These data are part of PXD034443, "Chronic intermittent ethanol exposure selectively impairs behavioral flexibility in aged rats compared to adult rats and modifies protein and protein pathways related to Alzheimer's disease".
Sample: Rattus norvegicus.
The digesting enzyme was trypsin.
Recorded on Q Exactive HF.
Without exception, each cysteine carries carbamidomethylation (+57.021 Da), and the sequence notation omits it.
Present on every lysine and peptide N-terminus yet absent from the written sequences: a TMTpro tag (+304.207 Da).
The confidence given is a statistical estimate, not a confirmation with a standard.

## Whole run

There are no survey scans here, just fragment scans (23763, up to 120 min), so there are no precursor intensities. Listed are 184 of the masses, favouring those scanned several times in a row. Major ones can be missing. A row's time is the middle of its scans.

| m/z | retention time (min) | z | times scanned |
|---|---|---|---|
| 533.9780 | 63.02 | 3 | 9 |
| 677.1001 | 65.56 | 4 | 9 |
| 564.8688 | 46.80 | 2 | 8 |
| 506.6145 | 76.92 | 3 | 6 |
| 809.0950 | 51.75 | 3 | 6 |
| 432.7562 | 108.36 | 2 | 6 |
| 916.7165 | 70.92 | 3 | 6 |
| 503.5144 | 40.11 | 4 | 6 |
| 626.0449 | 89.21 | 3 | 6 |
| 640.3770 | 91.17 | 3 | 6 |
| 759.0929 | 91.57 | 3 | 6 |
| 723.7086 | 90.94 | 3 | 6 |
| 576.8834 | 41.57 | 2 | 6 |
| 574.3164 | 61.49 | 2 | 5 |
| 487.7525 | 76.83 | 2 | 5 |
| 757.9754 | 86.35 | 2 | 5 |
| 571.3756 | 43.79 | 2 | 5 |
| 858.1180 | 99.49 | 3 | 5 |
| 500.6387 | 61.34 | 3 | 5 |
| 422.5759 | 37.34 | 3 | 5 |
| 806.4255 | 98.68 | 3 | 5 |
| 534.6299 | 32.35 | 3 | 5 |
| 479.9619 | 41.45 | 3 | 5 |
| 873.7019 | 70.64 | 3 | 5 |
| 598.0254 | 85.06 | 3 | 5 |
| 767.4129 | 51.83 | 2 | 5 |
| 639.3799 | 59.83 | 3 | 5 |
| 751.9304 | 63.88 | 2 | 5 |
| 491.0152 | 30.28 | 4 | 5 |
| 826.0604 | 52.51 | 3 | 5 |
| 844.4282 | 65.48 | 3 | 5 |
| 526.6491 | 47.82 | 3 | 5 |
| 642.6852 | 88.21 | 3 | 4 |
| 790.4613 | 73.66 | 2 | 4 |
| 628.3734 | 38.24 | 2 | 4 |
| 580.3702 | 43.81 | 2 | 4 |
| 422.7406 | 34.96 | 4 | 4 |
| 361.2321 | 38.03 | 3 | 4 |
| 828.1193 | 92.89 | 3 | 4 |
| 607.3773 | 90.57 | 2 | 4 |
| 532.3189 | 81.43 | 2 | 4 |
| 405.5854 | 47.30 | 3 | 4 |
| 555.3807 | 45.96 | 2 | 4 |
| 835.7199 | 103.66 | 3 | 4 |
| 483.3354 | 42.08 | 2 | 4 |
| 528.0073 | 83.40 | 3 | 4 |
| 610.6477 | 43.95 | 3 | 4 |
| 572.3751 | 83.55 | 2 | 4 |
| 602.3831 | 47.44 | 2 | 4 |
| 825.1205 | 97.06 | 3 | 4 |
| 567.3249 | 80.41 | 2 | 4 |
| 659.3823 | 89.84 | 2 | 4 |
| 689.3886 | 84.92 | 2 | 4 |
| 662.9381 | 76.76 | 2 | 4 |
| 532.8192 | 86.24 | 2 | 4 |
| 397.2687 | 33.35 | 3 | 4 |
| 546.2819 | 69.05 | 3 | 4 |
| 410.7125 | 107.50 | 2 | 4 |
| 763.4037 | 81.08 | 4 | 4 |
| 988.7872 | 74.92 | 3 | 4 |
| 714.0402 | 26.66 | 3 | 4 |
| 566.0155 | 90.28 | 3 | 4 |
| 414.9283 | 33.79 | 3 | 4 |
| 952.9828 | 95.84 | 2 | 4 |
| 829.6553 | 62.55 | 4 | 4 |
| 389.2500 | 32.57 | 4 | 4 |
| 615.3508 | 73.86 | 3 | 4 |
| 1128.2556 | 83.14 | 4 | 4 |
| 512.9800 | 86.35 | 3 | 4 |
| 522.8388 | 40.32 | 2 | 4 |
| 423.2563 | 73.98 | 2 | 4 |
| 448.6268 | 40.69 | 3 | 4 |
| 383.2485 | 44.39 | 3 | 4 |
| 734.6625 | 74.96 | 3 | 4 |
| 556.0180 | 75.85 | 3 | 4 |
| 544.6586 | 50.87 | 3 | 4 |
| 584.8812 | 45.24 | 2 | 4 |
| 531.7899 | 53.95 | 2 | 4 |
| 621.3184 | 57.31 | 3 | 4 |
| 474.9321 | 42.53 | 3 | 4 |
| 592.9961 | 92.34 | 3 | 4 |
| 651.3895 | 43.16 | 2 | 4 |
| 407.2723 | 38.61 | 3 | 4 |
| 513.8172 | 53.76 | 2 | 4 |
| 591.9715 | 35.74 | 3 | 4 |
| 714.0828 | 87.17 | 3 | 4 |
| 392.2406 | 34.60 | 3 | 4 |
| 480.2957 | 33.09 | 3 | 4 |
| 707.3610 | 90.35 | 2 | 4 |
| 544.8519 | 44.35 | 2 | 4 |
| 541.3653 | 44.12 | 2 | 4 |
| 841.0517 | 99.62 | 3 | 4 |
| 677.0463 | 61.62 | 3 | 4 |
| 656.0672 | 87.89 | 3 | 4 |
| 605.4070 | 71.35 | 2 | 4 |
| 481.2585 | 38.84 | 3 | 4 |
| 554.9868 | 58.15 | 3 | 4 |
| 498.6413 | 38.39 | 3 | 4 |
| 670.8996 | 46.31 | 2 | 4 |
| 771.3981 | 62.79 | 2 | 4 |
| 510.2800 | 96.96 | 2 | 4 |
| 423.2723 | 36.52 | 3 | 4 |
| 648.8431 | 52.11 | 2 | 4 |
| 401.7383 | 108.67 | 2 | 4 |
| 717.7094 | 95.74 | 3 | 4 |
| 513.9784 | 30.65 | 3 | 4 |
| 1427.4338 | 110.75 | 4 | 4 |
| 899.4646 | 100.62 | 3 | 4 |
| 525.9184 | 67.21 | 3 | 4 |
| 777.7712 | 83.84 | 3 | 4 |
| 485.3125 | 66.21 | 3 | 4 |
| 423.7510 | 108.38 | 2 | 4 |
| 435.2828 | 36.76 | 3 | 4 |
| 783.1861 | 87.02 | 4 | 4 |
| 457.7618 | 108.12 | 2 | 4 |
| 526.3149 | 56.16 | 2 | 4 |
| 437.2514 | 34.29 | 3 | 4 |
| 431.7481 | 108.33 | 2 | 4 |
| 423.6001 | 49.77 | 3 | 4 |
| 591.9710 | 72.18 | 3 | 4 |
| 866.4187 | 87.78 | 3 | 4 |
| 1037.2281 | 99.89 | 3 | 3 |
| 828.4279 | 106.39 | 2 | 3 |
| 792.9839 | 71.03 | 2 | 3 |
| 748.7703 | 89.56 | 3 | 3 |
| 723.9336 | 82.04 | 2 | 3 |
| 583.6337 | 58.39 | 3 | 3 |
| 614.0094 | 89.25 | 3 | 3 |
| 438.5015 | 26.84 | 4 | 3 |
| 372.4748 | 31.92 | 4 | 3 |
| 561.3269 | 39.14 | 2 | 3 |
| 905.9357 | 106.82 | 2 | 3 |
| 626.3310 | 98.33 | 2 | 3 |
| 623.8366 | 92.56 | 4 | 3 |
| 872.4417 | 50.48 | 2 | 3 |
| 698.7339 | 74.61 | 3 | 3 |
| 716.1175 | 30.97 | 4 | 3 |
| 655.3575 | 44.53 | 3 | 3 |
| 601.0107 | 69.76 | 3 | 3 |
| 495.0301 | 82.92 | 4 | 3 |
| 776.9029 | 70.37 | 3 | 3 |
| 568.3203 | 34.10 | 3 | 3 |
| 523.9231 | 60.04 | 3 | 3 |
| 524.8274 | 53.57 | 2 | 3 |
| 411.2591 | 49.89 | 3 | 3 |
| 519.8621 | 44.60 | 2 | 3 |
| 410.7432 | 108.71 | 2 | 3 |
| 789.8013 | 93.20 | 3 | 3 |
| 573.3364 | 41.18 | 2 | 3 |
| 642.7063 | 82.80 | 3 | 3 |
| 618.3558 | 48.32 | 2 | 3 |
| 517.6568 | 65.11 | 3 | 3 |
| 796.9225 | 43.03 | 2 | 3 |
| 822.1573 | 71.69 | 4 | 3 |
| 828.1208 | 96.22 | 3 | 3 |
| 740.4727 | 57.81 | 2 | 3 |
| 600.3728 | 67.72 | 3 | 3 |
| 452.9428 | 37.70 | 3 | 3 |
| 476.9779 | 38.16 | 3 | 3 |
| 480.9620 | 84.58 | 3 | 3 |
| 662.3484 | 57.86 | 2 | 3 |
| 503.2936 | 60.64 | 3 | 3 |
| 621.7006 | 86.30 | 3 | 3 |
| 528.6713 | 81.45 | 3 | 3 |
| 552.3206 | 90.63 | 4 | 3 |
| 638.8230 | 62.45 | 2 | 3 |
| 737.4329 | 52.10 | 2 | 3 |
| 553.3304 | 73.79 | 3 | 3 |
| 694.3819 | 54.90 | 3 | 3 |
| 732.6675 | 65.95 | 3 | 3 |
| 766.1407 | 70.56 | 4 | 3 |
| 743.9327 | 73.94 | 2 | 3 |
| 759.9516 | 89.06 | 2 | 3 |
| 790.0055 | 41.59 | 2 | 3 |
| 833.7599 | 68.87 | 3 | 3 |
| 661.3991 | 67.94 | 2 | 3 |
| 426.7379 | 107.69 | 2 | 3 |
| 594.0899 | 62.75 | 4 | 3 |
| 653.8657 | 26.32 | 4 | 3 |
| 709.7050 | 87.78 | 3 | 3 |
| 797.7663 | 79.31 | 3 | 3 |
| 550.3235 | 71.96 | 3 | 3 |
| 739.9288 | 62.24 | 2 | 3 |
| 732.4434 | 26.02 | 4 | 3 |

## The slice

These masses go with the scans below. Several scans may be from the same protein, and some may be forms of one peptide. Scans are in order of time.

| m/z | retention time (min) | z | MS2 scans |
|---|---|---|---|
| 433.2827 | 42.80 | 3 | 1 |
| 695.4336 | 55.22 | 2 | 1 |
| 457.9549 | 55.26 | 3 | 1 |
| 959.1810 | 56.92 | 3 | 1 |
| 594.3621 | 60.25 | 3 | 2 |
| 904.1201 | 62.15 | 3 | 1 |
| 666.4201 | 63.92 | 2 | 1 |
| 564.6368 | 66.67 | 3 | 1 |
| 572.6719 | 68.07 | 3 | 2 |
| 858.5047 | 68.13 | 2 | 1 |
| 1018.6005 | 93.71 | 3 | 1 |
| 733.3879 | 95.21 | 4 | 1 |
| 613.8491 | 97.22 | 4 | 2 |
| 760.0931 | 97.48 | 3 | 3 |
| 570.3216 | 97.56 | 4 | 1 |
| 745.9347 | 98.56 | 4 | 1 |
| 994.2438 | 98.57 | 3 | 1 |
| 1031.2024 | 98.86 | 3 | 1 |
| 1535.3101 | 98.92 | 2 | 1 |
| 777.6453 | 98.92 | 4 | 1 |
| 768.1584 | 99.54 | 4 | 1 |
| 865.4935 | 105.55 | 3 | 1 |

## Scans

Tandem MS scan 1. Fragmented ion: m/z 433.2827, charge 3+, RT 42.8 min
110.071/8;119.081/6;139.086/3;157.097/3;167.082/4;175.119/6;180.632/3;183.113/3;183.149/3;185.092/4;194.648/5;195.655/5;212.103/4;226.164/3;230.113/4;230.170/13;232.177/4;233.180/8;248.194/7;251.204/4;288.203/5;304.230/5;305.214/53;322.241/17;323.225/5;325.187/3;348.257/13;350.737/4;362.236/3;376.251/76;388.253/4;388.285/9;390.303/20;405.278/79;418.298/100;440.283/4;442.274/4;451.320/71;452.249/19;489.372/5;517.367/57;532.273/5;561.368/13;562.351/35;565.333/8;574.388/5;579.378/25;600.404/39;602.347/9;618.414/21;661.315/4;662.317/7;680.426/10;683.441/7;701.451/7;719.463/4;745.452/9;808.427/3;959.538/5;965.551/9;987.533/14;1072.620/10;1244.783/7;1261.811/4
Potential peptides:
- ILSTAGK (0.75)
Marked peaks: 212.103 -> int(TAG-H2O), 226.164 -> y1++, 230.113 -> int(TAG), 305.214 -> intact tag, 390.303 -> a1, 418.298 -> b1, 451.320 -> y1, 561.368 -> y3-H2O, 562.351 -> y3-NH3, 579.378 -> y3, 600.404 -> b3-H2O, 618.414 -> b3, 680.426 -> y4, 701.451 -> b4-H2O, 719.463 -> b4

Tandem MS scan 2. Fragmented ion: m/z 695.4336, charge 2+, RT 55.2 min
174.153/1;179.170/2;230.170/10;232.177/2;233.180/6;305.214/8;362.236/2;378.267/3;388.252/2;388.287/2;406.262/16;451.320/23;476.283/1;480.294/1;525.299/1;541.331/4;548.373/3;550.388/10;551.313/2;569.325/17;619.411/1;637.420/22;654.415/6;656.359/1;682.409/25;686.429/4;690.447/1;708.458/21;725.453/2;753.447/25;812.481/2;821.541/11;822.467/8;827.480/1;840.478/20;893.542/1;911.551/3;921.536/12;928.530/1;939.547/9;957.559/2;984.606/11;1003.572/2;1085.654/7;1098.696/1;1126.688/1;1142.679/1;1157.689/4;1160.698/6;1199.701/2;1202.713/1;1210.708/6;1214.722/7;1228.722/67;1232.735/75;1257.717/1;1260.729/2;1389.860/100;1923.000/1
Potential peptides:
- TYLASVK (0.99)
Marked peaks: 305.214 -> intact tag, 378.267 -> a1, 406.262 -> b1, 451.320 -> y1, 541.331 -> a2, 550.388 -> y2, 551.313 -> b2-H2O, 569.325 -> b2, 619.411 -> y3-H2O, 637.420 -> y3, 654.415 -> a3, 682.409 -> b3, 686.429 -> precursor-H2O++, 690.447 -> y4-H2O, 708.458 -> y4, 725.453 -> a4, 753.447 -> b4, 812.481 -> a5, 821.541 -> y5, 822.467 -> b5-H2O, 840.478 -> b5, 911.551 -> a6, 921.536 -> b6-H2O, 939.547 -> b6, 984.606 -> y6, 1389.860 -> precursor

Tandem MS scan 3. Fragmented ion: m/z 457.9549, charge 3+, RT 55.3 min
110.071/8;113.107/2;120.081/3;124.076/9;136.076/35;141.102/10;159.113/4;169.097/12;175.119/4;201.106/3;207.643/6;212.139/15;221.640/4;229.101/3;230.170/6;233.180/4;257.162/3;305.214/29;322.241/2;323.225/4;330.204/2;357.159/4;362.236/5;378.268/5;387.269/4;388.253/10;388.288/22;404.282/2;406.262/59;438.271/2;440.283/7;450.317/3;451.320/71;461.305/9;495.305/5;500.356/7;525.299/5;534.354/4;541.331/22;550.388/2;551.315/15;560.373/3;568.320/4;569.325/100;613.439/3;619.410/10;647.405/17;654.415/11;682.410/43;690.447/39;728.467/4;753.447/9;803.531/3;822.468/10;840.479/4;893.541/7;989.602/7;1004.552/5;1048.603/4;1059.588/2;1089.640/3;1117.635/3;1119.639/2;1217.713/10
Relative to scan 2, this peptide measures about 18.01 Da lighter. The peaks in common include scan 2's b1, b2, b3, b4, y1 and y2. Shifted by that mass: that scan's b5 to 822.468, y3 to 619.410, y4 to 690.447, y5 to 803.531.
Potential peptides:
- TYLAS[Dehydrated]VK (0.90)
Marked peaks: 136.076 -> Y immonium, 141.102 -> int(S[Dehydrated]V-CO), 169.097 -> int(S[Dehydrated]V), 305.214 -> intact tag, 378.268 -> a1, 406.262 -> b1, 451.320 -> y1, 541.331 -> a2, 550.388 -> y2, 551.315 -> b2-H2O, 569.325 -> b2, 619.410 -> y3, 654.415 -> a3, 682.410 -> b3, 690.447 -> y4, 753.447 -> b4, 803.531 -> y5, 822.468 -> b5

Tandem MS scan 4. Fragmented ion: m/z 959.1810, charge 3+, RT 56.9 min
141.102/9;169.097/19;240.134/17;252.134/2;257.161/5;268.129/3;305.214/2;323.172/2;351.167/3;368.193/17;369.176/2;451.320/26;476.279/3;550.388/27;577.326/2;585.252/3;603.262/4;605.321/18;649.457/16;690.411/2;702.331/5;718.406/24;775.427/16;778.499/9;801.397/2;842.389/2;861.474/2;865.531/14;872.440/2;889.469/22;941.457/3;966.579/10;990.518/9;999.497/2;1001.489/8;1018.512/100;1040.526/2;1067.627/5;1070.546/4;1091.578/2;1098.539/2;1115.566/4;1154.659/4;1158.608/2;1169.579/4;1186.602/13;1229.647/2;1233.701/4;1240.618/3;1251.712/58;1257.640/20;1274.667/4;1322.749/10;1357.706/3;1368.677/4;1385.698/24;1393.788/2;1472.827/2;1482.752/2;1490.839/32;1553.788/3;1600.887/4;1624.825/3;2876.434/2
Potential peptides:
- GNELGNEPAAQPAAPSTTSEVVK (0.99)
Marked peaks: 141.102 -> int(PA-CO), 169.097 -> int(PA), 240.134 -> int(PAA), 305.214 -> intact tag, 368.193 -> int(PAAQ), 369.176 -> int(EPAA), 451.320 -> y1, 476.279 -> b2, 550.388 -> y2, 577.326 -> a3, 603.262 -> int(PSTTSE), 605.321 -> b3, 649.457 -> y3, 690.411 -> a4, 718.406 -> b4, 775.427 -> b5, 778.499 -> y4, 861.474 -> a6, 865.531 -> y5, 872.440 -> b6-NH3, 889.469 -> b6, 966.579 -> y6, 990.518 -> a7, 1001.489 -> b7-NH3, 1018.512 -> b7, 1067.627 -> y7, 1098.539 -> b8-NH3, 1115.566 -> b8, 1154.659 -> y8, 1158.608 -> a9, 1169.579 -> b9-NH3, 1186.602 -> b9, 1229.647 -> a10, 1233.701 -> y9-H2O, 1240.618 -> b10-NH3, 1251.712 -> y9, 1257.640 -> b10, 1322.749 -> y10, 1357.706 -> a11, 1368.677 -> b11-NH3, 1385.698 -> b11, 1393.788 -> y11, 1472.827 -> y12-H2O, 1482.752 -> b12, 1490.839 -> y12, 1553.788 -> b13, 1600.887 -> y13-H2O, 1624.825 -> b14

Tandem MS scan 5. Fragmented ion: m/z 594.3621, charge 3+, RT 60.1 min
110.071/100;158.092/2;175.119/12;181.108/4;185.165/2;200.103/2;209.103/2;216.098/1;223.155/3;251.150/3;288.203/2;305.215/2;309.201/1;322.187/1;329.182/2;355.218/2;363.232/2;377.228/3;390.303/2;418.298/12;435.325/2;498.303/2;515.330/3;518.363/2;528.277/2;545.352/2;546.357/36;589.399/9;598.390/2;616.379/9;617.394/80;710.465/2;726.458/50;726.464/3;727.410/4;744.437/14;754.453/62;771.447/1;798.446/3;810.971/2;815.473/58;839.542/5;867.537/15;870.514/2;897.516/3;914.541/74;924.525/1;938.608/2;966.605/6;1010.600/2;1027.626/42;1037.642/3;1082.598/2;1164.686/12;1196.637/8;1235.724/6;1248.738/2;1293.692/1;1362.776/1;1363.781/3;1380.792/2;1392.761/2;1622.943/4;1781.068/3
Potential peptides:
- LQAHLVAQTNLLR (0.99)
Marked peaks: 110.071 -> H immonium, 158.092 -> y1-NH3, 175.119 -> y1, 181.108 -> int(AH-CO), 200.103 -> int(QA), 209.103 -> int(AH), 216.098 -> int(TN), 223.155 -> int(HL-CO), 251.150 -> int(HL), 288.203 -> y2, 305.215 -> intact tag, 322.187 -> int(AHL), 329.182 -> int(TNL), 390.303 -> a1, 418.298 -> b1, 498.303 -> y4-NH3, 515.330 -> y4, 518.363 -> a2, 546.357 -> b2, 589.399 -> a3, 616.379 -> y5, 617.394 -> b3, 726.458 -> a4, 727.410 -> y6-NH3, 744.437 -> y6, 754.453 -> b4, 798.446 -> y7-NH3, 815.473 -> y7, 839.542 -> a5, 867.537 -> b5, 897.516 -> y8-NH3, 914.541 -> y8, 938.608 -> a6, 966.605 -> b6, 1010.600 -> y9-NH3, 1027.626 -> y9, 1037.642 -> b7, 1164.686 -> y10, 1235.724 -> y11, 1248.738 -> b9-H2O, 1362.776 -> b10-H2O, 1363.781 -> y12, 1380.792 -> b10, 1781.068 -> precursor

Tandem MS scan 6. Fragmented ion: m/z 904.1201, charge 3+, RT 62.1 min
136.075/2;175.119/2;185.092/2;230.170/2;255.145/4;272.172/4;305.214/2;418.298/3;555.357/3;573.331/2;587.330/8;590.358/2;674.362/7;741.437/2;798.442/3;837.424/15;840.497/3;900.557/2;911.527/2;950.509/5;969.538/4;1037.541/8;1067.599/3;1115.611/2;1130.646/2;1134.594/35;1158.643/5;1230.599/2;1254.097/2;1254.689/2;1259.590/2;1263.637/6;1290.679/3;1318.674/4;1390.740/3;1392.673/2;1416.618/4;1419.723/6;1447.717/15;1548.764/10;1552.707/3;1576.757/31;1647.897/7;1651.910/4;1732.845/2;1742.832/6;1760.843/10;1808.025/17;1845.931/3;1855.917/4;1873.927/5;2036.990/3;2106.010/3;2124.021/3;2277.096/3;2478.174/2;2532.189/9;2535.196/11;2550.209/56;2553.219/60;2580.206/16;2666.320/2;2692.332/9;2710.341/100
Potential peptides:
- ERPQLTECEEPSIYSPAFPR (0.99)
Marked peaks: 136.075 -> Y immonium, 175.119 -> y1, 255.145 -> y2-NH3, 272.172 -> y2, 305.214 -> intact tag, 573.331 -> b2-NH3, 587.330 -> y5, 590.358 -> b2, 674.362 -> y6, 798.442 -> b4-NH3, 837.424 -> y7, 911.527 -> b5-NH3, 950.509 -> y8, 1037.541 -> y9, 1130.646 -> a7, 1134.594 -> y10, 1158.643 -> b7, 1263.637 -> y11, 1290.679 -> a8, 1318.674 -> b8, 1392.673 -> y12, 1419.723 -> a9, 1447.717 -> b9, 1548.764 -> a10, 1552.707 -> y13, 1576.757 -> b10, 1732.845 -> a12, 1742.832 -> b12-H2O, 1760.843 -> b12, 1845.931 -> a13, 1855.917 -> b13-H2O, 1873.927 -> b13, 2036.990 -> b14, 2106.010 -> b15-H2O, 2124.021 -> b15, 2277.096 -> y19, 2710.341 -> precursor

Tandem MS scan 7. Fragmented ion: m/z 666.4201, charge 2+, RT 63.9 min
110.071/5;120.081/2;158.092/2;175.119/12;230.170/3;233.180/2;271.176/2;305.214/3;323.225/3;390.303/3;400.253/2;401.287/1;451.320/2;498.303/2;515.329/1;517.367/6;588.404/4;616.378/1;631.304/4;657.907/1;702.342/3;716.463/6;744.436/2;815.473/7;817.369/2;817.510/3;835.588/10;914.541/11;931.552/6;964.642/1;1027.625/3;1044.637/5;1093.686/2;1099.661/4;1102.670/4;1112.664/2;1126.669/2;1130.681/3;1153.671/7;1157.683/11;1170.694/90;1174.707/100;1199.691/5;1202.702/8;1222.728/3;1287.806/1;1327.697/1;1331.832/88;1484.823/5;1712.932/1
Relative to scan 5, this peptide measures about 449.24 Da lighter. The peaks in common include scan 5's y1, y4, y5, y6, y7 and y8. Moved by the same mass: scan 5's b6 to 517.367 (b2 here), b7 to 588.404 (b3 here), b10 to 931.552 (b6 here).
Potential peptides:
- LVAQTNLLR (0.99)
Marked peaks: 158.092 -> y1-NH3, 175.119 -> y1, 271.176 -> y2-NH3, 305.214 -> intact tag, 390.303 -> a1, 401.287 -> y3, 498.303 -> y4-NH3, 515.329 -> y4, 517.367 -> b2, 588.404 -> b3, 616.378 -> y5, 657.907 -> precursor-NH3++, 716.463 -> b4, 744.436 -> y6, 815.473 -> y7, 817.510 -> b5, 914.541 -> y8, 931.552 -> b6, 1044.637 -> b7, 1331.832 -> precursor

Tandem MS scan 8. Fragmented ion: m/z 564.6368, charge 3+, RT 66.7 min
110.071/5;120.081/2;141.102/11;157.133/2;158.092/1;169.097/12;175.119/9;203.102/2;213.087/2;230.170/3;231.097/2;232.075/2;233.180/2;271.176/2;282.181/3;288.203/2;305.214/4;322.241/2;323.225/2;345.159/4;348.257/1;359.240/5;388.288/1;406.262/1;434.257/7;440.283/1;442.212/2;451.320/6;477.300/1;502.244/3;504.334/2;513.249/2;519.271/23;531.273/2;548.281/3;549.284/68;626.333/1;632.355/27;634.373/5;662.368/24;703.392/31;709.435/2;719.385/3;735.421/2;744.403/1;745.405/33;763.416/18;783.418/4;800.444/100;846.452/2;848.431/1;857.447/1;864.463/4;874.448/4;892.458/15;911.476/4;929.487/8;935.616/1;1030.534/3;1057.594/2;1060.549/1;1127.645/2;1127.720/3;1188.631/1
Potential peptides:
- EDITEPAICALR (0.99)
Marked peaks: 141.102 -> int(PA-CO), 158.092 -> y1-NH3, 169.097 -> int(PA), 175.119 -> y1, 203.102 -> int(TE-CO), 213.087 -> int(TE-H2O), 231.097 -> int(TE), 232.075 -> int(CA), 271.176 -> y2-NH3, 282.181 -> int(PAI), 288.203 -> y2, 305.214 -> intact tag, 345.159 -> int(AIC), 359.240 -> y3, 406.262 -> a1, 434.257 -> b1, 442.212 -> int(PAIC), 502.244 -> y4-NH3, 513.249 -> int(PAICA), 519.271 -> y4, 531.273 -> b2-H2O, 549.284 -> b2, 626.333 -> int(PAICAL), 632.355 -> y5, 634.373 -> a3, 662.368 -> b3, 703.392 -> y6, 735.421 -> a4, 745.405 -> b4-H2O, 763.416 -> b4, 783.418 -> y7-NH3, 800.444 -> y7, 846.452 -> precursor++, 864.463 -> a5, 874.448 -> b5-H2O, 892.458 -> b5, 911.476 -> y8-H2O, 929.487 -> y8, 1030.534 -> y9, 1060.549 -> b7

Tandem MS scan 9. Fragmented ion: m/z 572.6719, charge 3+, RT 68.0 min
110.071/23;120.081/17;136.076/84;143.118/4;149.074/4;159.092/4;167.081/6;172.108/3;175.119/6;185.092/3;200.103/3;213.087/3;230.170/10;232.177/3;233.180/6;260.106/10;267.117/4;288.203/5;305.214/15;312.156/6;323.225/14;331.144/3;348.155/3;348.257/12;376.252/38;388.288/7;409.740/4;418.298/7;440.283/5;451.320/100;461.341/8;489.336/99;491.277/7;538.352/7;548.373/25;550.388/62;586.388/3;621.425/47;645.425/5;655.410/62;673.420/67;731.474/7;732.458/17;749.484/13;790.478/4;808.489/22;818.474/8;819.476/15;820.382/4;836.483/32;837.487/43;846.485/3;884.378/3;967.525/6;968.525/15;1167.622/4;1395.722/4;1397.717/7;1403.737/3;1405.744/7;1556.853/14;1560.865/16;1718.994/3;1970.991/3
Potential peptides:
- AIPSYMQAVK (0.99)
Marked peaks: 136.076 -> Y immonium, 167.081 -> int(PS-H2O), 172.108 -> int(QA-CO), 185.092 -> int(PS), 200.103 -> int(QA), 260.106 -> int(MQ), 305.214 -> intact tag, 331.144 -> int(MQA), 348.155 -> int(PSY), 348.257 -> a1, 376.252 -> b1, 451.320 -> y1, 461.341 -> a2, 489.336 -> b2, 550.388 -> y2, 586.388 -> b3, 621.425 -> y3, 645.425 -> a4, 655.410 -> b4-H2O, 673.420 -> b4, 731.474 -> y4-H2O, 732.458 -> y4-NH3, 749.484 -> y4, 808.489 -> a5, 818.474 -> b5-H2O, 836.483 -> b5, 967.525 -> b6

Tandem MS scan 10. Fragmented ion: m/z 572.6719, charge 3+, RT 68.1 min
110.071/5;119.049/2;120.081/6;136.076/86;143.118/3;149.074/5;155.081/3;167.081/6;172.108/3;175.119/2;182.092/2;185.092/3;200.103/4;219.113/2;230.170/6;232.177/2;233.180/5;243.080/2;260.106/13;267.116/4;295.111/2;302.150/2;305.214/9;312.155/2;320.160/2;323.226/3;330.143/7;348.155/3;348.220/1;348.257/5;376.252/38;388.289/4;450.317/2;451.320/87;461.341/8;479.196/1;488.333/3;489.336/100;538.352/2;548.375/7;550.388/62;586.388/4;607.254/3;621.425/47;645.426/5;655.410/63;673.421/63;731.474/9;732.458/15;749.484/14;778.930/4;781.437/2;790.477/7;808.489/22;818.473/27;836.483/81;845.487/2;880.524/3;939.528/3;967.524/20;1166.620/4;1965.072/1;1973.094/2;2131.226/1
Same precursor as scan 9 and at about the same time. Recurring here: that scan's b3, b4, b5, b6, y1, y2, y3 and y4.
Potential peptides:
- AIPSYMQAVK (0.99)
Marked peaks: 136.076 -> Y immonium, 167.081 -> int(PS-H2O), 172.108 -> int(QA-CO), 185.092 -> int(PS), 200.103 -> int(QA), 260.106 -> int(MQ), 267.116 -> int(YM-CO), 295.111 -> int(YM), 305.214 -> intact tag, 330.143 -> int(PSY-H2O), 348.155 -> int(PSY), 348.257 -> a1, 376.252 -> b1, 451.320 -> y1, 461.341 -> a2, 479.196 -> int(PSYM), 489.336 -> b2, 550.388 -> y2, 586.388 -> b3, 607.254 -> int(PSYMQ), 621.425 -> y3, 645.426 -> a4, 655.410 -> b4-H2O, 673.421 -> b4, 731.474 -> y4-H2O, 732.458 -> y4-NH3, 749.484 -> y4, 808.489 -> a5, 818.473 -> b5-H2O, 836.483 -> b5, 880.524 -> y5, 939.528 -> a6, 967.524 -> b6, 1166.620 -> b8

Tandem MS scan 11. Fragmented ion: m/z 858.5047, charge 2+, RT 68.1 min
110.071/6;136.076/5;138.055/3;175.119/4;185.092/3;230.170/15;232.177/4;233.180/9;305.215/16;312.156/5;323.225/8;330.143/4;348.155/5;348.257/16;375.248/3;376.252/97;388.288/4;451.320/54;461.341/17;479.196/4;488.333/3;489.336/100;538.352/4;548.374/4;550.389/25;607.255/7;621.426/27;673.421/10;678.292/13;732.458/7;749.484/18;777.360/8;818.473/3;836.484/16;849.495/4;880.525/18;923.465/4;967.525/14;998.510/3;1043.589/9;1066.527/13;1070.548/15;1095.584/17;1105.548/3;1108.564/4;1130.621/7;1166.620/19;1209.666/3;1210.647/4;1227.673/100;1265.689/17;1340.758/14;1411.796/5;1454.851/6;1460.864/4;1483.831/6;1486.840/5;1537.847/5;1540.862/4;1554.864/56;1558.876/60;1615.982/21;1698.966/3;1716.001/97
Same neutral mass as scan 9, at another charge and at about the same time. The peaks in common include that scan's b2, b4, b5, b6, y1, y2, y3 and y4.
Potential peptides:
- AIPSYMQAVK (0.99)
Marked peaks: 136.076 -> Y immonium, 185.092 -> int(PS), 305.215 -> intact tag, 330.143 -> int(PSY-H2O), 348.155 -> int(PSY), 348.257 -> a1, 376.252 -> b1, 451.320 -> y1, 461.341 -> a2, 479.196 -> int(PSYM), 489.336 -> b2, 550.389 -> y2, 607.255 -> int(PSYMQ), 621.426 -> y3, 673.421 -> b4, 678.292 -> int(PSYMQA), 732.458 -> y4-NH3, 749.484 -> y4, 818.473 -> b5-H2O, 836.484 -> b5, 849.495 -> precursor-H2O++, 880.525 -> y5, 967.525 -> b6, 1043.589 -> y6, 1095.584 -> b7, 1130.621 -> y7, 1166.620 -> b8, 1209.666 -> y8-H2O, 1210.647 -> y8-NH3, 1227.673 -> y8, 1265.689 -> b9, 1340.758 -> y9, 1716.001 -> precursor

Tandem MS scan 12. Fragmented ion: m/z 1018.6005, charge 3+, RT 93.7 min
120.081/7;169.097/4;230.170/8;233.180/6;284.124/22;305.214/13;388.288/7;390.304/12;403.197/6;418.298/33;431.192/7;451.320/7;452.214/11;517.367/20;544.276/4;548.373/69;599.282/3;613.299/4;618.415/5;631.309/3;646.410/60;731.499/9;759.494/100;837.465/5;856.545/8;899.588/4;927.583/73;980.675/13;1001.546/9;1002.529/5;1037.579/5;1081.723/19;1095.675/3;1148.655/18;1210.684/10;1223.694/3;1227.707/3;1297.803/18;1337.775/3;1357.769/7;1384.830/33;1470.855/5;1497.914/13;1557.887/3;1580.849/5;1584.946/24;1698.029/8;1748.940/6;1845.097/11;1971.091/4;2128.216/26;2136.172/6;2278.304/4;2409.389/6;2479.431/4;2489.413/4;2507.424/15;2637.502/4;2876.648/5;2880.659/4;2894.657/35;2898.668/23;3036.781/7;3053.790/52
Potential peptides: unassigned

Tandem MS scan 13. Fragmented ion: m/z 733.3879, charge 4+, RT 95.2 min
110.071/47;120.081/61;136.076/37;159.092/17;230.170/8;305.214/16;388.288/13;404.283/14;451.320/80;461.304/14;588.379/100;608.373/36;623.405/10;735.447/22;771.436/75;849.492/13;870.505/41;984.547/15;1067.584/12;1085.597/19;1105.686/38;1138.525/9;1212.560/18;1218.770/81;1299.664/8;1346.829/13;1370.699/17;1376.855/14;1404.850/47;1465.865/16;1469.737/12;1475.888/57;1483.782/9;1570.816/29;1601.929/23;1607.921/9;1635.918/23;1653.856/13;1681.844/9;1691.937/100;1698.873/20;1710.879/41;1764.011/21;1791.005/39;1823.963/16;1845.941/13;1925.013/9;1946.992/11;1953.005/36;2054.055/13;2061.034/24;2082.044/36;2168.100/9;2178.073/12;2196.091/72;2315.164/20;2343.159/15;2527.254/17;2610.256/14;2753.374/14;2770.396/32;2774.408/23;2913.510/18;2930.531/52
Potential peptides: unassigned

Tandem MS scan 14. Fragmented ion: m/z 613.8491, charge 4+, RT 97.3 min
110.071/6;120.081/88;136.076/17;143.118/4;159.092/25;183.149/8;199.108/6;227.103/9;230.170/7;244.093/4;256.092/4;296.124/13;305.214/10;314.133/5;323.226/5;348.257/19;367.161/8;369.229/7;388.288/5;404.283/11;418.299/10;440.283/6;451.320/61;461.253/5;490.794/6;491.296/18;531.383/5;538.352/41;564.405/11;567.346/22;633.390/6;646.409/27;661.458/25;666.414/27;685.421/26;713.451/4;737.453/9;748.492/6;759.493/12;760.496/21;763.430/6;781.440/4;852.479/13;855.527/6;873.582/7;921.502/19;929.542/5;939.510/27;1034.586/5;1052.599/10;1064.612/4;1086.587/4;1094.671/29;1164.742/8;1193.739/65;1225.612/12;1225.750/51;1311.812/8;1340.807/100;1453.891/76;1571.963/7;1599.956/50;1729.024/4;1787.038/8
Potential peptides:
- VYVADSLISSAGEGLFSK picked at isotope +1 (0.99)
Marked peaks: 120.081 -> F immonium, 136.076 -> Y immonium, 244.093 -> int(GEG), 305.214 -> intact tag, 404.283 -> b1, 451.320 -> y1, 538.352 -> y2, 567.346 -> b2, 666.414 -> b3, 685.421 -> y3, 737.453 -> b4, 852.479 -> b5, 855.527 -> y5, 921.502 -> b6-H2O, 939.510 -> b6, 1034.586 -> b7-H2O, 1052.599 -> b7

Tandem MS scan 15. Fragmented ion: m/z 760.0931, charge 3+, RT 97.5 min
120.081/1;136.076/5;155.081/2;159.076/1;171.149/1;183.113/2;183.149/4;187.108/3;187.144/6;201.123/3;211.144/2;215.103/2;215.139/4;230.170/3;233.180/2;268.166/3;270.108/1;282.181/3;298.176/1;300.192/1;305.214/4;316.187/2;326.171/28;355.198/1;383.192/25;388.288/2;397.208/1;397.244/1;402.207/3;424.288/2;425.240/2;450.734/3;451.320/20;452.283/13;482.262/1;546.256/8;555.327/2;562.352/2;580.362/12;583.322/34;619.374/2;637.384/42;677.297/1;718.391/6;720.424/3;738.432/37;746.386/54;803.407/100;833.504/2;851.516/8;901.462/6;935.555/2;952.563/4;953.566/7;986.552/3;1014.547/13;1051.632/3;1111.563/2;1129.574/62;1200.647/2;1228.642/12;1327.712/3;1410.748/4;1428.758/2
Potential peptides:
- FMYGPLDVVTLTGEK (0.99)
Marked peaks: 120.081 -> F immonium, 136.076 -> Y immonium, 155.081 -> int(GP), 159.076 -> int(TG), 183.113 -> int(VT-H2O), 183.149 -> int(PL-CO), 187.108 -> int(DV-CO), 187.144 -> int(TL-CO), 201.123 -> int(VT), 211.144 -> int(PL), 215.103 -> int(DV), 215.139 -> int(TL), 268.166 -> int(GPL), 282.181 -> int(VVT-H2O), 298.176 -> int(TLT-H2O), 300.192 -> int(VVT), 305.214 -> intact tag, 316.187 -> int(TLT), 326.171 -> int(PLD), 383.192 -> int(GPLD), 424.288 -> a1, 425.240 -> int(PLDV), 451.320 -> y1, 452.283 -> b1, 555.327 -> a2, 562.352 -> y2-H2O, 580.362 -> y2, 583.322 -> b2, 619.374 -> y3-H2O, 637.384 -> y3, 718.391 -> a3, 720.424 -> y4-H2O, 738.432 -> y4, 746.386 -> b3, 803.407 -> b4, 833.504 -> y5-H2O, 851.516 -> y5, 952.563 -> y6, 1051.632 -> y7

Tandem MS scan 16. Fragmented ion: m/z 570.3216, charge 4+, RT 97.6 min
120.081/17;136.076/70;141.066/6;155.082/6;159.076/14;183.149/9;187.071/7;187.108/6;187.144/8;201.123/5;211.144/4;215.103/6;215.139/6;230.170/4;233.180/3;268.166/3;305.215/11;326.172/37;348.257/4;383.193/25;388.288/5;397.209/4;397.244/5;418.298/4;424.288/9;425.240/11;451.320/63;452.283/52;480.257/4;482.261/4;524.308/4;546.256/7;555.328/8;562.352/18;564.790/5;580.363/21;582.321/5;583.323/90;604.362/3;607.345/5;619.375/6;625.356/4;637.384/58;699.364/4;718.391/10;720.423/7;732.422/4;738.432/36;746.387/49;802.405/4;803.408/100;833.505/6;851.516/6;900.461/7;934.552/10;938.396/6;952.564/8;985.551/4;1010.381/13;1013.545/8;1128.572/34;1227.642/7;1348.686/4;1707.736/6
Same neutral mass as scan 15, at another charge and at about the same time. The peaks in common include scan 15's b3, b4, y1, y2, y3, y4, y5 and y6.
Potential peptides:
- FMYGPLDVVTLTGEK (0.99)
Marked peaks: 120.081 -> F immonium, 136.076 -> Y immonium, 141.066 -> int(TG-H2O), 155.082 -> int(GP), 159.076 -> int(TG), 183.149 -> int(PL-CO), 187.071 -> int(GE), 187.108 -> int(DV-CO), 187.144 -> int(TL-CO), 201.123 -> int(VT), 211.144 -> int(PL), 215.103 -> int(DV), 215.139 -> int(TL), 268.166 -> int(GPL), 305.215 -> intact tag, 326.172 -> int(PLD), 383.193 -> int(GPLD), 424.288 -> a1, 425.240 -> int(PLDV), 451.320 -> y1, 452.283 -> b1, 524.308 -> int(PLDVV), 555.328 -> a2, 562.352 -> y2-H2O, 580.363 -> y2, 583.323 -> b2, 619.375 -> y3-H2O, 625.356 -> int(PLDVVT), 637.384 -> y3, 718.391 -> a3, 720.423 -> y4-H2O, 738.432 -> y4, 746.387 -> b3, 803.408 -> b4, 833.505 -> y5-H2O, 851.516 -> y5, 900.461 -> b5, 934.552 -> y6-H2O, 952.564 -> y6, 985.551 -> a6, 1013.545 -> b6, 1128.572 -> b7, 1227.642 -> b8

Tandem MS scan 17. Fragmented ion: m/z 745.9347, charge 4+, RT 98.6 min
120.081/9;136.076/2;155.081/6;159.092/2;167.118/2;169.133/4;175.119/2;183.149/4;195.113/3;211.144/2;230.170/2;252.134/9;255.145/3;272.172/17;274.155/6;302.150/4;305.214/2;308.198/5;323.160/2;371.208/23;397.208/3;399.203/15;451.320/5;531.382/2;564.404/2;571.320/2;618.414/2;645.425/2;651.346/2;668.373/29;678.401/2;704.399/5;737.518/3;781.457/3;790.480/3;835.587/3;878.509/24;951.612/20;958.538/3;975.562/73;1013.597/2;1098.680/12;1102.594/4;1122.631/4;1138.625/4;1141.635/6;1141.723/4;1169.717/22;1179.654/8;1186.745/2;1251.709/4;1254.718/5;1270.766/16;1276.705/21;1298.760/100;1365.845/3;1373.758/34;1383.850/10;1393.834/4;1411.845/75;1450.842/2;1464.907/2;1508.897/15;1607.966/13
Potential peptides:
- KVDFAELPVPPGFPPIPGLEPR (0.99)
Marked peaks: 120.081 -> F immonium, 155.081 -> int(PG), 167.118 -> int(PP-CO), 175.119 -> y1, 183.149 -> int(LP-CO), 195.113 -> int(PP), 211.144 -> int(LP), 252.134 -> int(PPG), 255.145 -> y2-NH3, 272.172 -> y2, 302.150 -> int(PGF), 305.214 -> intact tag, 308.198 -> int(PPI), 397.208 -> int(PGLE), 399.203 -> int(PPGF), 571.320 -> y5, 651.346 -> y6-NH3, 668.373 -> y6, 737.518 -> b1, 781.457 -> y7, 878.509 -> y8, 951.612 -> b3, 958.538 -> y9-NH3, 975.562 -> y9, 1098.680 -> b4, 1122.631 -> y10, 1141.723 -> a5, 1169.717 -> b5, 1179.654 -> y11, 1270.766 -> a6, 1276.705 -> y12, 1298.760 -> b6, 1373.758 -> y13, 1383.850 -> a7, 1393.834 -> b7-H2O, 1411.845 -> b7, 1508.897 -> b8, 1607.966 -> b9

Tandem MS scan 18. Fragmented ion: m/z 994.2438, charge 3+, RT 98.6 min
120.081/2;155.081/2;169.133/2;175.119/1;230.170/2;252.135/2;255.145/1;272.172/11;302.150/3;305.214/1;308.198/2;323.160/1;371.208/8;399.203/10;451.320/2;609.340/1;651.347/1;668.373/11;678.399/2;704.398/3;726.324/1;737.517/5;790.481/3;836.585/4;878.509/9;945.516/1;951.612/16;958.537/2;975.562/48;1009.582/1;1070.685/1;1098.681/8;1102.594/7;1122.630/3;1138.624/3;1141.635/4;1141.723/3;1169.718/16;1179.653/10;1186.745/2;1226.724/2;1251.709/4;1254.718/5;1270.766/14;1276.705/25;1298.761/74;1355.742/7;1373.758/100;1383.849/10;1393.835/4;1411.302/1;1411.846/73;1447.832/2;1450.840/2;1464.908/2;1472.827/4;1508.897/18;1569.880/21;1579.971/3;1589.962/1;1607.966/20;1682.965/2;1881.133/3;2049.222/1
Same neutral mass as scan 17, at another charge and at about the same time. Shared peaks include that scan's y2, y6, y8, y9, y10, y11, y12 and y13.
Potential peptides:
- KVDFAELPVPPGFPPIPGLEPR (0.99)
Marked peaks: 120.081 -> F immonium, 155.081 -> int(PG), 175.119 -> y1, 252.135 -> int(PPG), 255.145 -> y2-NH3, 272.172 -> y2, 302.150 -> int(PGF), 305.214 -> intact tag, 308.198 -> int(PPI), 399.203 -> int(PPGF), 609.340 -> int(PGFPPI), 651.347 -> y6-NH3, 668.373 -> y6, 737.517 -> b1, 836.585 -> b2, 878.509 -> y8, 951.612 -> b3, 958.537 -> y9-NH3, 975.562 -> y9, 1070.685 -> a4, 1098.681 -> b4, 1122.630 -> y10, 1141.723 -> a5, 1169.718 -> b5, 1179.653 -> y11, 1270.766 -> a6, 1276.705 -> y12, 1298.761 -> b6, 1355.742 -> y13-H2O, 1373.758 -> y13, 1383.849 -> a7, 1393.835 -> b7-H2O, 1411.846 -> b7, 1472.827 -> y14, 1508.897 -> b8, 1569.880 -> y15, 1579.971 -> a9, 1589.962 -> b9-H2O, 1607.966 -> b9, 1682.965 -> y16

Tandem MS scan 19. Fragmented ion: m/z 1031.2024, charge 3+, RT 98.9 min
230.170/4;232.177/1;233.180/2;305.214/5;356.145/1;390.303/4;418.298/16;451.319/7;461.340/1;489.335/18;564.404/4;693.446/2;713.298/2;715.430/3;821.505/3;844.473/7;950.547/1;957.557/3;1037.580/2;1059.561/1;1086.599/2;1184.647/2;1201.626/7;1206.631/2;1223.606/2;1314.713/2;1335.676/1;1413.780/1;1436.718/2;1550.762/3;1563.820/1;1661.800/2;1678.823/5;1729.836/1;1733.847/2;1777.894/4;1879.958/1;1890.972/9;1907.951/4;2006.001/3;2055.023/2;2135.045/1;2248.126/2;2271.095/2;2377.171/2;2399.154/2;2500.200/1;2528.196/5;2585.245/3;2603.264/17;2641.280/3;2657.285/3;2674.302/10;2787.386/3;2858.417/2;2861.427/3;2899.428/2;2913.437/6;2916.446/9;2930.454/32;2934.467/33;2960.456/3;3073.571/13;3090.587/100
Potential peptides:
- LAPEELEDLVQNTEFSEQELK plus a sodium ion in place of a proton (+21.982 Da), site not determined (0.90)
Marked peaks: 305.214 -> intact tag, 356.145 -> int(PEE), 390.303 -> a1, 418.298 -> b1, 451.319 -> y1, 461.340 -> a2, 489.335 -> b2, 564.404 -> y2, 693.446 -> y3, 713.298 -> int(PEELED), 715.430 -> b4, 821.505 -> y4, 844.473 -> b5, 950.547 -> y5, 957.557 -> b6, 1037.580 -> y6, 1086.599 -> b7, 1184.647 -> y7, 1201.626 -> b8, 1314.713 -> b9, 1335.676 -> y8, 1413.780 -> b10, 1436.718 -> y9, 1550.762 -> y10, 1661.800 -> y11-NH3, 1678.823 -> y11, 1777.894 -> y12, 1879.958 -> a14, 1890.972 -> y13, 1907.951 -> b14, 2006.001 -> y14, 2055.023 -> b15, 2135.045 -> y15, 2248.126 -> y16, 2271.095 -> b17, 2377.171 -> y17, 2399.154 -> b18, 2500.200 -> a19, 2528.196 -> b19, 2585.245 -> y19-H2O, 2603.264 -> y19, 2641.280 -> b20, 2657.285 -> y20-NH3, 2674.302 -> y20

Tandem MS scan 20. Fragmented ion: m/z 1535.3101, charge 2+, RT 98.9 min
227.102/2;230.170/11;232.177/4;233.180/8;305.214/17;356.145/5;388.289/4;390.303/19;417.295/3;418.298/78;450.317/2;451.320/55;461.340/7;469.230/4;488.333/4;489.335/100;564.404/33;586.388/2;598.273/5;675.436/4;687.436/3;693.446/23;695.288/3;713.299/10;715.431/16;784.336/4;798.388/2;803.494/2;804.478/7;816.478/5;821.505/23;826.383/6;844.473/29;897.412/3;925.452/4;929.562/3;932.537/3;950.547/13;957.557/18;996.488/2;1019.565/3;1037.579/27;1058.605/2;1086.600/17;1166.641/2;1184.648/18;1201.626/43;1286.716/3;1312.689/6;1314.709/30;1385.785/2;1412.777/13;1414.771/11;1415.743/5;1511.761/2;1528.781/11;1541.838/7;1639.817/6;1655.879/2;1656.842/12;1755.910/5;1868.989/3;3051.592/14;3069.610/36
Compared with scan 19, the neutral mass is about 21.98 Da lighter. The peaks in common include scan 19's b9, y1, y2, y3, y4, y5, y6 and y7. Shifted by that mass: that scan's y10 to 1528.781, y11 to 1656.842, y12 to 1755.910, y13 to 1868.989.
Potential peptides:
- LAPEELEDLVQNTEFSEQELK (0.99)
Marked peaks: 227.102 -> int(PE), 305.214 -> intact tag, 356.145 -> int(PEE), 390.303 -> a1, 418.298 -> b1, 451.320 -> y1, 461.340 -> a2, 469.230 -> int(PEEL), 489.335 -> b2, 564.404 -> y2, 586.388 -> b3, 598.273 -> int(PEELE), 675.436 -> y3-H2O, 687.436 -> a4, 693.446 -> y3, 713.299 -> int(PEELED), 715.431 -> b4, 803.494 -> y4-H2O, 804.478 -> y4-NH3, 816.478 -> a5, 821.505 -> y4, 844.473 -> b5, 929.562 -> a6, 932.537 -> y5-H2O, 950.547 -> y5, 957.557 -> b6, 1019.565 -> y6-H2O, 1037.579 -> y6, 1058.605 -> a7, 1086.600 -> b7, 1166.641 -> y7-H2O, 1184.648 -> y7, 1201.626 -> b8, 1286.716 -> a9, 1314.709 -> b9, 1511.761 -> y10-NH3, 1528.781 -> y10, 1541.838 -> b11, 1639.817 -> y11-NH3, 1655.879 -> b12, 1656.842 -> y11, 1755.910 -> y12, 1868.989 -> y13, 3069.610 -> precursor

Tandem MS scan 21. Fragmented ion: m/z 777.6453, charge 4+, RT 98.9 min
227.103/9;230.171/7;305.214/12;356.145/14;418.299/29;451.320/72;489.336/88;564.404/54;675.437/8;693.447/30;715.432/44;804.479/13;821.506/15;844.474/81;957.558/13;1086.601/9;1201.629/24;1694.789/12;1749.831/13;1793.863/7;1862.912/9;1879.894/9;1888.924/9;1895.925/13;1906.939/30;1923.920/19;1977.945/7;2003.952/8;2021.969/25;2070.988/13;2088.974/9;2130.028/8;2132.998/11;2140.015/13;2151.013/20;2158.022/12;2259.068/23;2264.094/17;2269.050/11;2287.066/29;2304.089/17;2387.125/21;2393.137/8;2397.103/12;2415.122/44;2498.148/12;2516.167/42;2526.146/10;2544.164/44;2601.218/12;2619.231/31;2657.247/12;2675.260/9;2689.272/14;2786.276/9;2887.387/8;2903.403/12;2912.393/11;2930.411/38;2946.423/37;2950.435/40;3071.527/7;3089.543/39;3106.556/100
Relative to scan 20, this peptide measures about 37.95 Da heavier. The peaks in common include scan 20's b5, b6, b7, b8, y1, y2, y3 and y4. Shifted by that mass: that scan's y11 to 1694.789, y12 to 1793.863, y13 to 1906.939.
Potential peptides:
- LAPEELEDLVQNTEFSEQELK plus a calcium ion in place of two protons (+37.947 Da), site not determined (0.90)
Marked peaks: 227.103 -> int(PE), 305.214 -> intact tag, 356.145 -> int(PEE), 418.299 -> b1, 451.320 -> y1, 489.336 -> b2, 564.404 -> y2, 675.437 -> y3-H2O, 693.447 -> y3, 715.432 -> b4, 804.479 -> y4-NH3, 821.506 -> y4, 844.474 -> b5, 957.558 -> b6, 1086.601 -> b7, 1201.629 -> b8, 1694.789 -> y11, 1793.863 -> y12, 1888.924 -> y13-H2O, 1895.925 -> a14, 1906.939 -> y13, 1923.920 -> b14, 2003.952 -> y14-H2O, 2021.969 -> y14, 2070.988 -> b15, 2130.028 -> a16, 2132.998 -> y15-H2O, 2140.015 -> b16-H2O, 2151.013 -> y15, 2158.022 -> b16, 2259.068 -> a17, 2264.094 -> y16, 2269.050 -> b17-H2O, 2287.066 -> b17, 2387.125 -> a18, 2393.137 -> y17, 2397.103 -> b18-H2O, 2415.122 -> b18, 2516.167 -> a19, 2526.146 -> b19-H2O, 2544.164 -> b19, 2601.218 -> y19-H2O, 2619.231 -> y19, 2657.247 -> b20

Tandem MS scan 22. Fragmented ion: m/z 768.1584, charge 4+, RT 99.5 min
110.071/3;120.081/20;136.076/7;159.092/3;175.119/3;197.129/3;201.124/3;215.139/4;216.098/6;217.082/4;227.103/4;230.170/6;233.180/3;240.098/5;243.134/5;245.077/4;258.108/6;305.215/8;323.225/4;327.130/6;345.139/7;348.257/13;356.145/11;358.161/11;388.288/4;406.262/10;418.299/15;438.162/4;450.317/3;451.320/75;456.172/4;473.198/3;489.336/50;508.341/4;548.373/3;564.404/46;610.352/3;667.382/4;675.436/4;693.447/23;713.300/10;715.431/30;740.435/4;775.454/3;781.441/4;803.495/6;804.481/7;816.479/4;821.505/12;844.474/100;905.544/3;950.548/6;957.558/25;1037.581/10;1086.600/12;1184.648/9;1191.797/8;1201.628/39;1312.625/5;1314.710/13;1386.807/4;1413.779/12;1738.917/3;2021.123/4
Same neutral mass as scan 20, in a different charge state. Shared peaks include that scan's b9, y1, y2, y3, y4, y5, y6 and y7.
Potential peptides:
- LAPEELEDLVQNTEFSEQELK (0.99)
Marked peaks: 120.081 -> F immonium, 215.139 -> int(EL-CO), 216.098 -> int(NT), 217.082 -> int(SE), 227.103 -> int(PE), 240.098 -> int(EQ-H2O), 243.134 -> int(EL), 245.077 -> int(ED), 258.108 -> int(EQ), 305.215 -> intact tag, 327.130 -> int(NTE-H2O), 345.139 -> int(NTE), 356.145 -> int(PEE), 358.161 -> int(LED), 418.299 -> b1, 451.320 -> y1, 473.198 -> int(QNTE), 489.336 -> b2, 564.404 -> y2, 675.436 -> y3-H2O, 693.447 -> y3, 713.300 -> int(PEELED), 715.431 -> b4, 803.495 -> y4-H2O, 804.481 -> y4-NH3, 816.479 -> a5, 821.505 -> y4, 844.474 -> b5, 950.548 -> y5, 957.558 -> b6, 1037.581 -> y6, 1086.600 -> b7, 1184.648 -> y7, 1201.628 -> b8, 1314.710 -> b9, 1413.779 -> b10, 1738.917 -> b13-H2O

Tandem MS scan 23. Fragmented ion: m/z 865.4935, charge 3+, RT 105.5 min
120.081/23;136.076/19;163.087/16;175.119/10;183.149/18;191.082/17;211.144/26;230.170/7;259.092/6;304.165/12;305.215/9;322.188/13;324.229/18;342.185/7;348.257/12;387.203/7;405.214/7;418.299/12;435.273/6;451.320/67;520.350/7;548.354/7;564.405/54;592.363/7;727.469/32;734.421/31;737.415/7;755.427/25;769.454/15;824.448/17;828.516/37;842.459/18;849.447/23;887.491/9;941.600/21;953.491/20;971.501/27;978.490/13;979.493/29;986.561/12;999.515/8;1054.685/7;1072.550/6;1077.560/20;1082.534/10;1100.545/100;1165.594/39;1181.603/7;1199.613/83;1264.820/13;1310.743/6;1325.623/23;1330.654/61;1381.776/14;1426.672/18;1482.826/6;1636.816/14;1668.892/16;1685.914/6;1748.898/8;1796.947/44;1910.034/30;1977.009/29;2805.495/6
Potential peptides:
- ISSYSEEVMPLLLTYLK (0.99)
Marked peaks: 136.076 -> Y immonium, 183.149 -> int(PL-CO), 211.144 -> int(PL), 259.092 -> int(EE), 305.215 -> intact tag, 324.229 -> int(PLL), 342.185 -> int(MPL), 418.299 -> b1, 451.320 -> y1, 564.405 -> y2, 592.363 -> b3, 727.469 -> y3, 737.415 -> b4-H2O, 755.427 -> b4, 824.448 -> b5-H2O, 828.516 -> y4, 842.459 -> b5, 941.600 -> y5, 953.491 -> b6-H2O, 971.501 -> b6, 1054.685 -> y6, 1072.550 -> a7, 1082.534 -> b7-H2O, 1100.545 -> b7, 1181.603 -> b8-H2O, 1199.613 -> b8, 1264.820 -> y8, 1330.654 -> b9

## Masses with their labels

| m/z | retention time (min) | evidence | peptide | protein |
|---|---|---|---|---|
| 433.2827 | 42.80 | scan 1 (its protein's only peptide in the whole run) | ILSTAGK (uncertain) | Cog7, if the peptide is right (rests on one peptide) |
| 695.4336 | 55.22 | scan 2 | TYLASVK | Bin1 |
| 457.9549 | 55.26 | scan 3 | TYLAS[Dehydrated]VK | Bin1 |
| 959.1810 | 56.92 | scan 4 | GNELGNEPAAQPAAPSTTSEVVK | Pitpnm1 |
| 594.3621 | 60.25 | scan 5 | LQAHLVAQTNLLR | Bin1 |
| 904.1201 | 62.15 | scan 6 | ERPQLTECEEPSIYSPAFPR | Pitpnm1 |
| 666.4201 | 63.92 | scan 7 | LVAQTNLLR | Bin1 |
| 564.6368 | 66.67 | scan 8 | EDITEPAICALR | Ctnnb1 |
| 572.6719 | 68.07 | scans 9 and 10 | AIPSYMQAVK | Ipo4 |
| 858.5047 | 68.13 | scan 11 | AIPSYMQAVK | Ipo4 |
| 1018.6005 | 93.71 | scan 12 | no label | - |
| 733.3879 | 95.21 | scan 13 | no label | - |
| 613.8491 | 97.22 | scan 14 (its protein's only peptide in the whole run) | VYVADSLISSAGEGLFSK picked at isotope +1 | Setd7 (rests on one peptide) |
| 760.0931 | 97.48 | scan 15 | FMYGPLDVVTLTGEK | Pitpnm1 |
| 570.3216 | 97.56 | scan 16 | FMYGPLDVVTLTGEK | Pitpnm1 |
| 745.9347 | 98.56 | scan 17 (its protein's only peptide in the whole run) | KVDFAELPVPPGFPPIPGLEPR | Cc2d1b (rests on one peptide) |
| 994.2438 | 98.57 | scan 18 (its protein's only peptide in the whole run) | KVDFAELPVPPGFPPIPGLEPR | Cc2d1b (rests on one peptide) |
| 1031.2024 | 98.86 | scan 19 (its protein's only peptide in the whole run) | LAPEELEDLVQNTEFSEQELK with a sodium ion in place of a proton (+21.982 Da); the site is not settled | Hpcal4 (rests on one peptide) |
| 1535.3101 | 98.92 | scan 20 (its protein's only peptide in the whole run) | LAPEELEDLVQNTEFSEQELK | Hpcal4 (rests on one peptide) |
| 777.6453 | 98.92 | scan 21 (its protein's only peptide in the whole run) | LAPEELEDLVQNTEFSEQELK plus a calcium ion in place of two protons (+37.947 Da), site not determined | Hpcal4 (rests on one peptide) |
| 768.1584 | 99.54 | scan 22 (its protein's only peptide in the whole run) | LAPEELEDLVQNTEFSEQELK | Hpcal4 (rests on one peptide) |
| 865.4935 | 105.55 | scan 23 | ISSYSEEVMPLLLTYLK | Ipo4 |

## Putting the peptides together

- Scans 2, 3, 5 and 7: 3 peptides of Myc box-dependent-interacting protein 1 (Bin1, O08839). These scans cover residues 67-73 and 190-202 of its 588 residues.
- Scans 4, 6, 15 and 16: 3 peptides of Membrane-associated phosphatidylinositol transfer protein 1 (Pitpnm1, Q5U2N3). These scans cover residues 803-825, 880-899 and 937-951 of its 1242 residues.
- Scans 9, 10, 11 and 23: 2 peptides of Importin 4 (Predicted), isoform CRA_b (Ipo4, A6KH24). These scans cover residues 429-445 and 752-761 of its 1081 residues.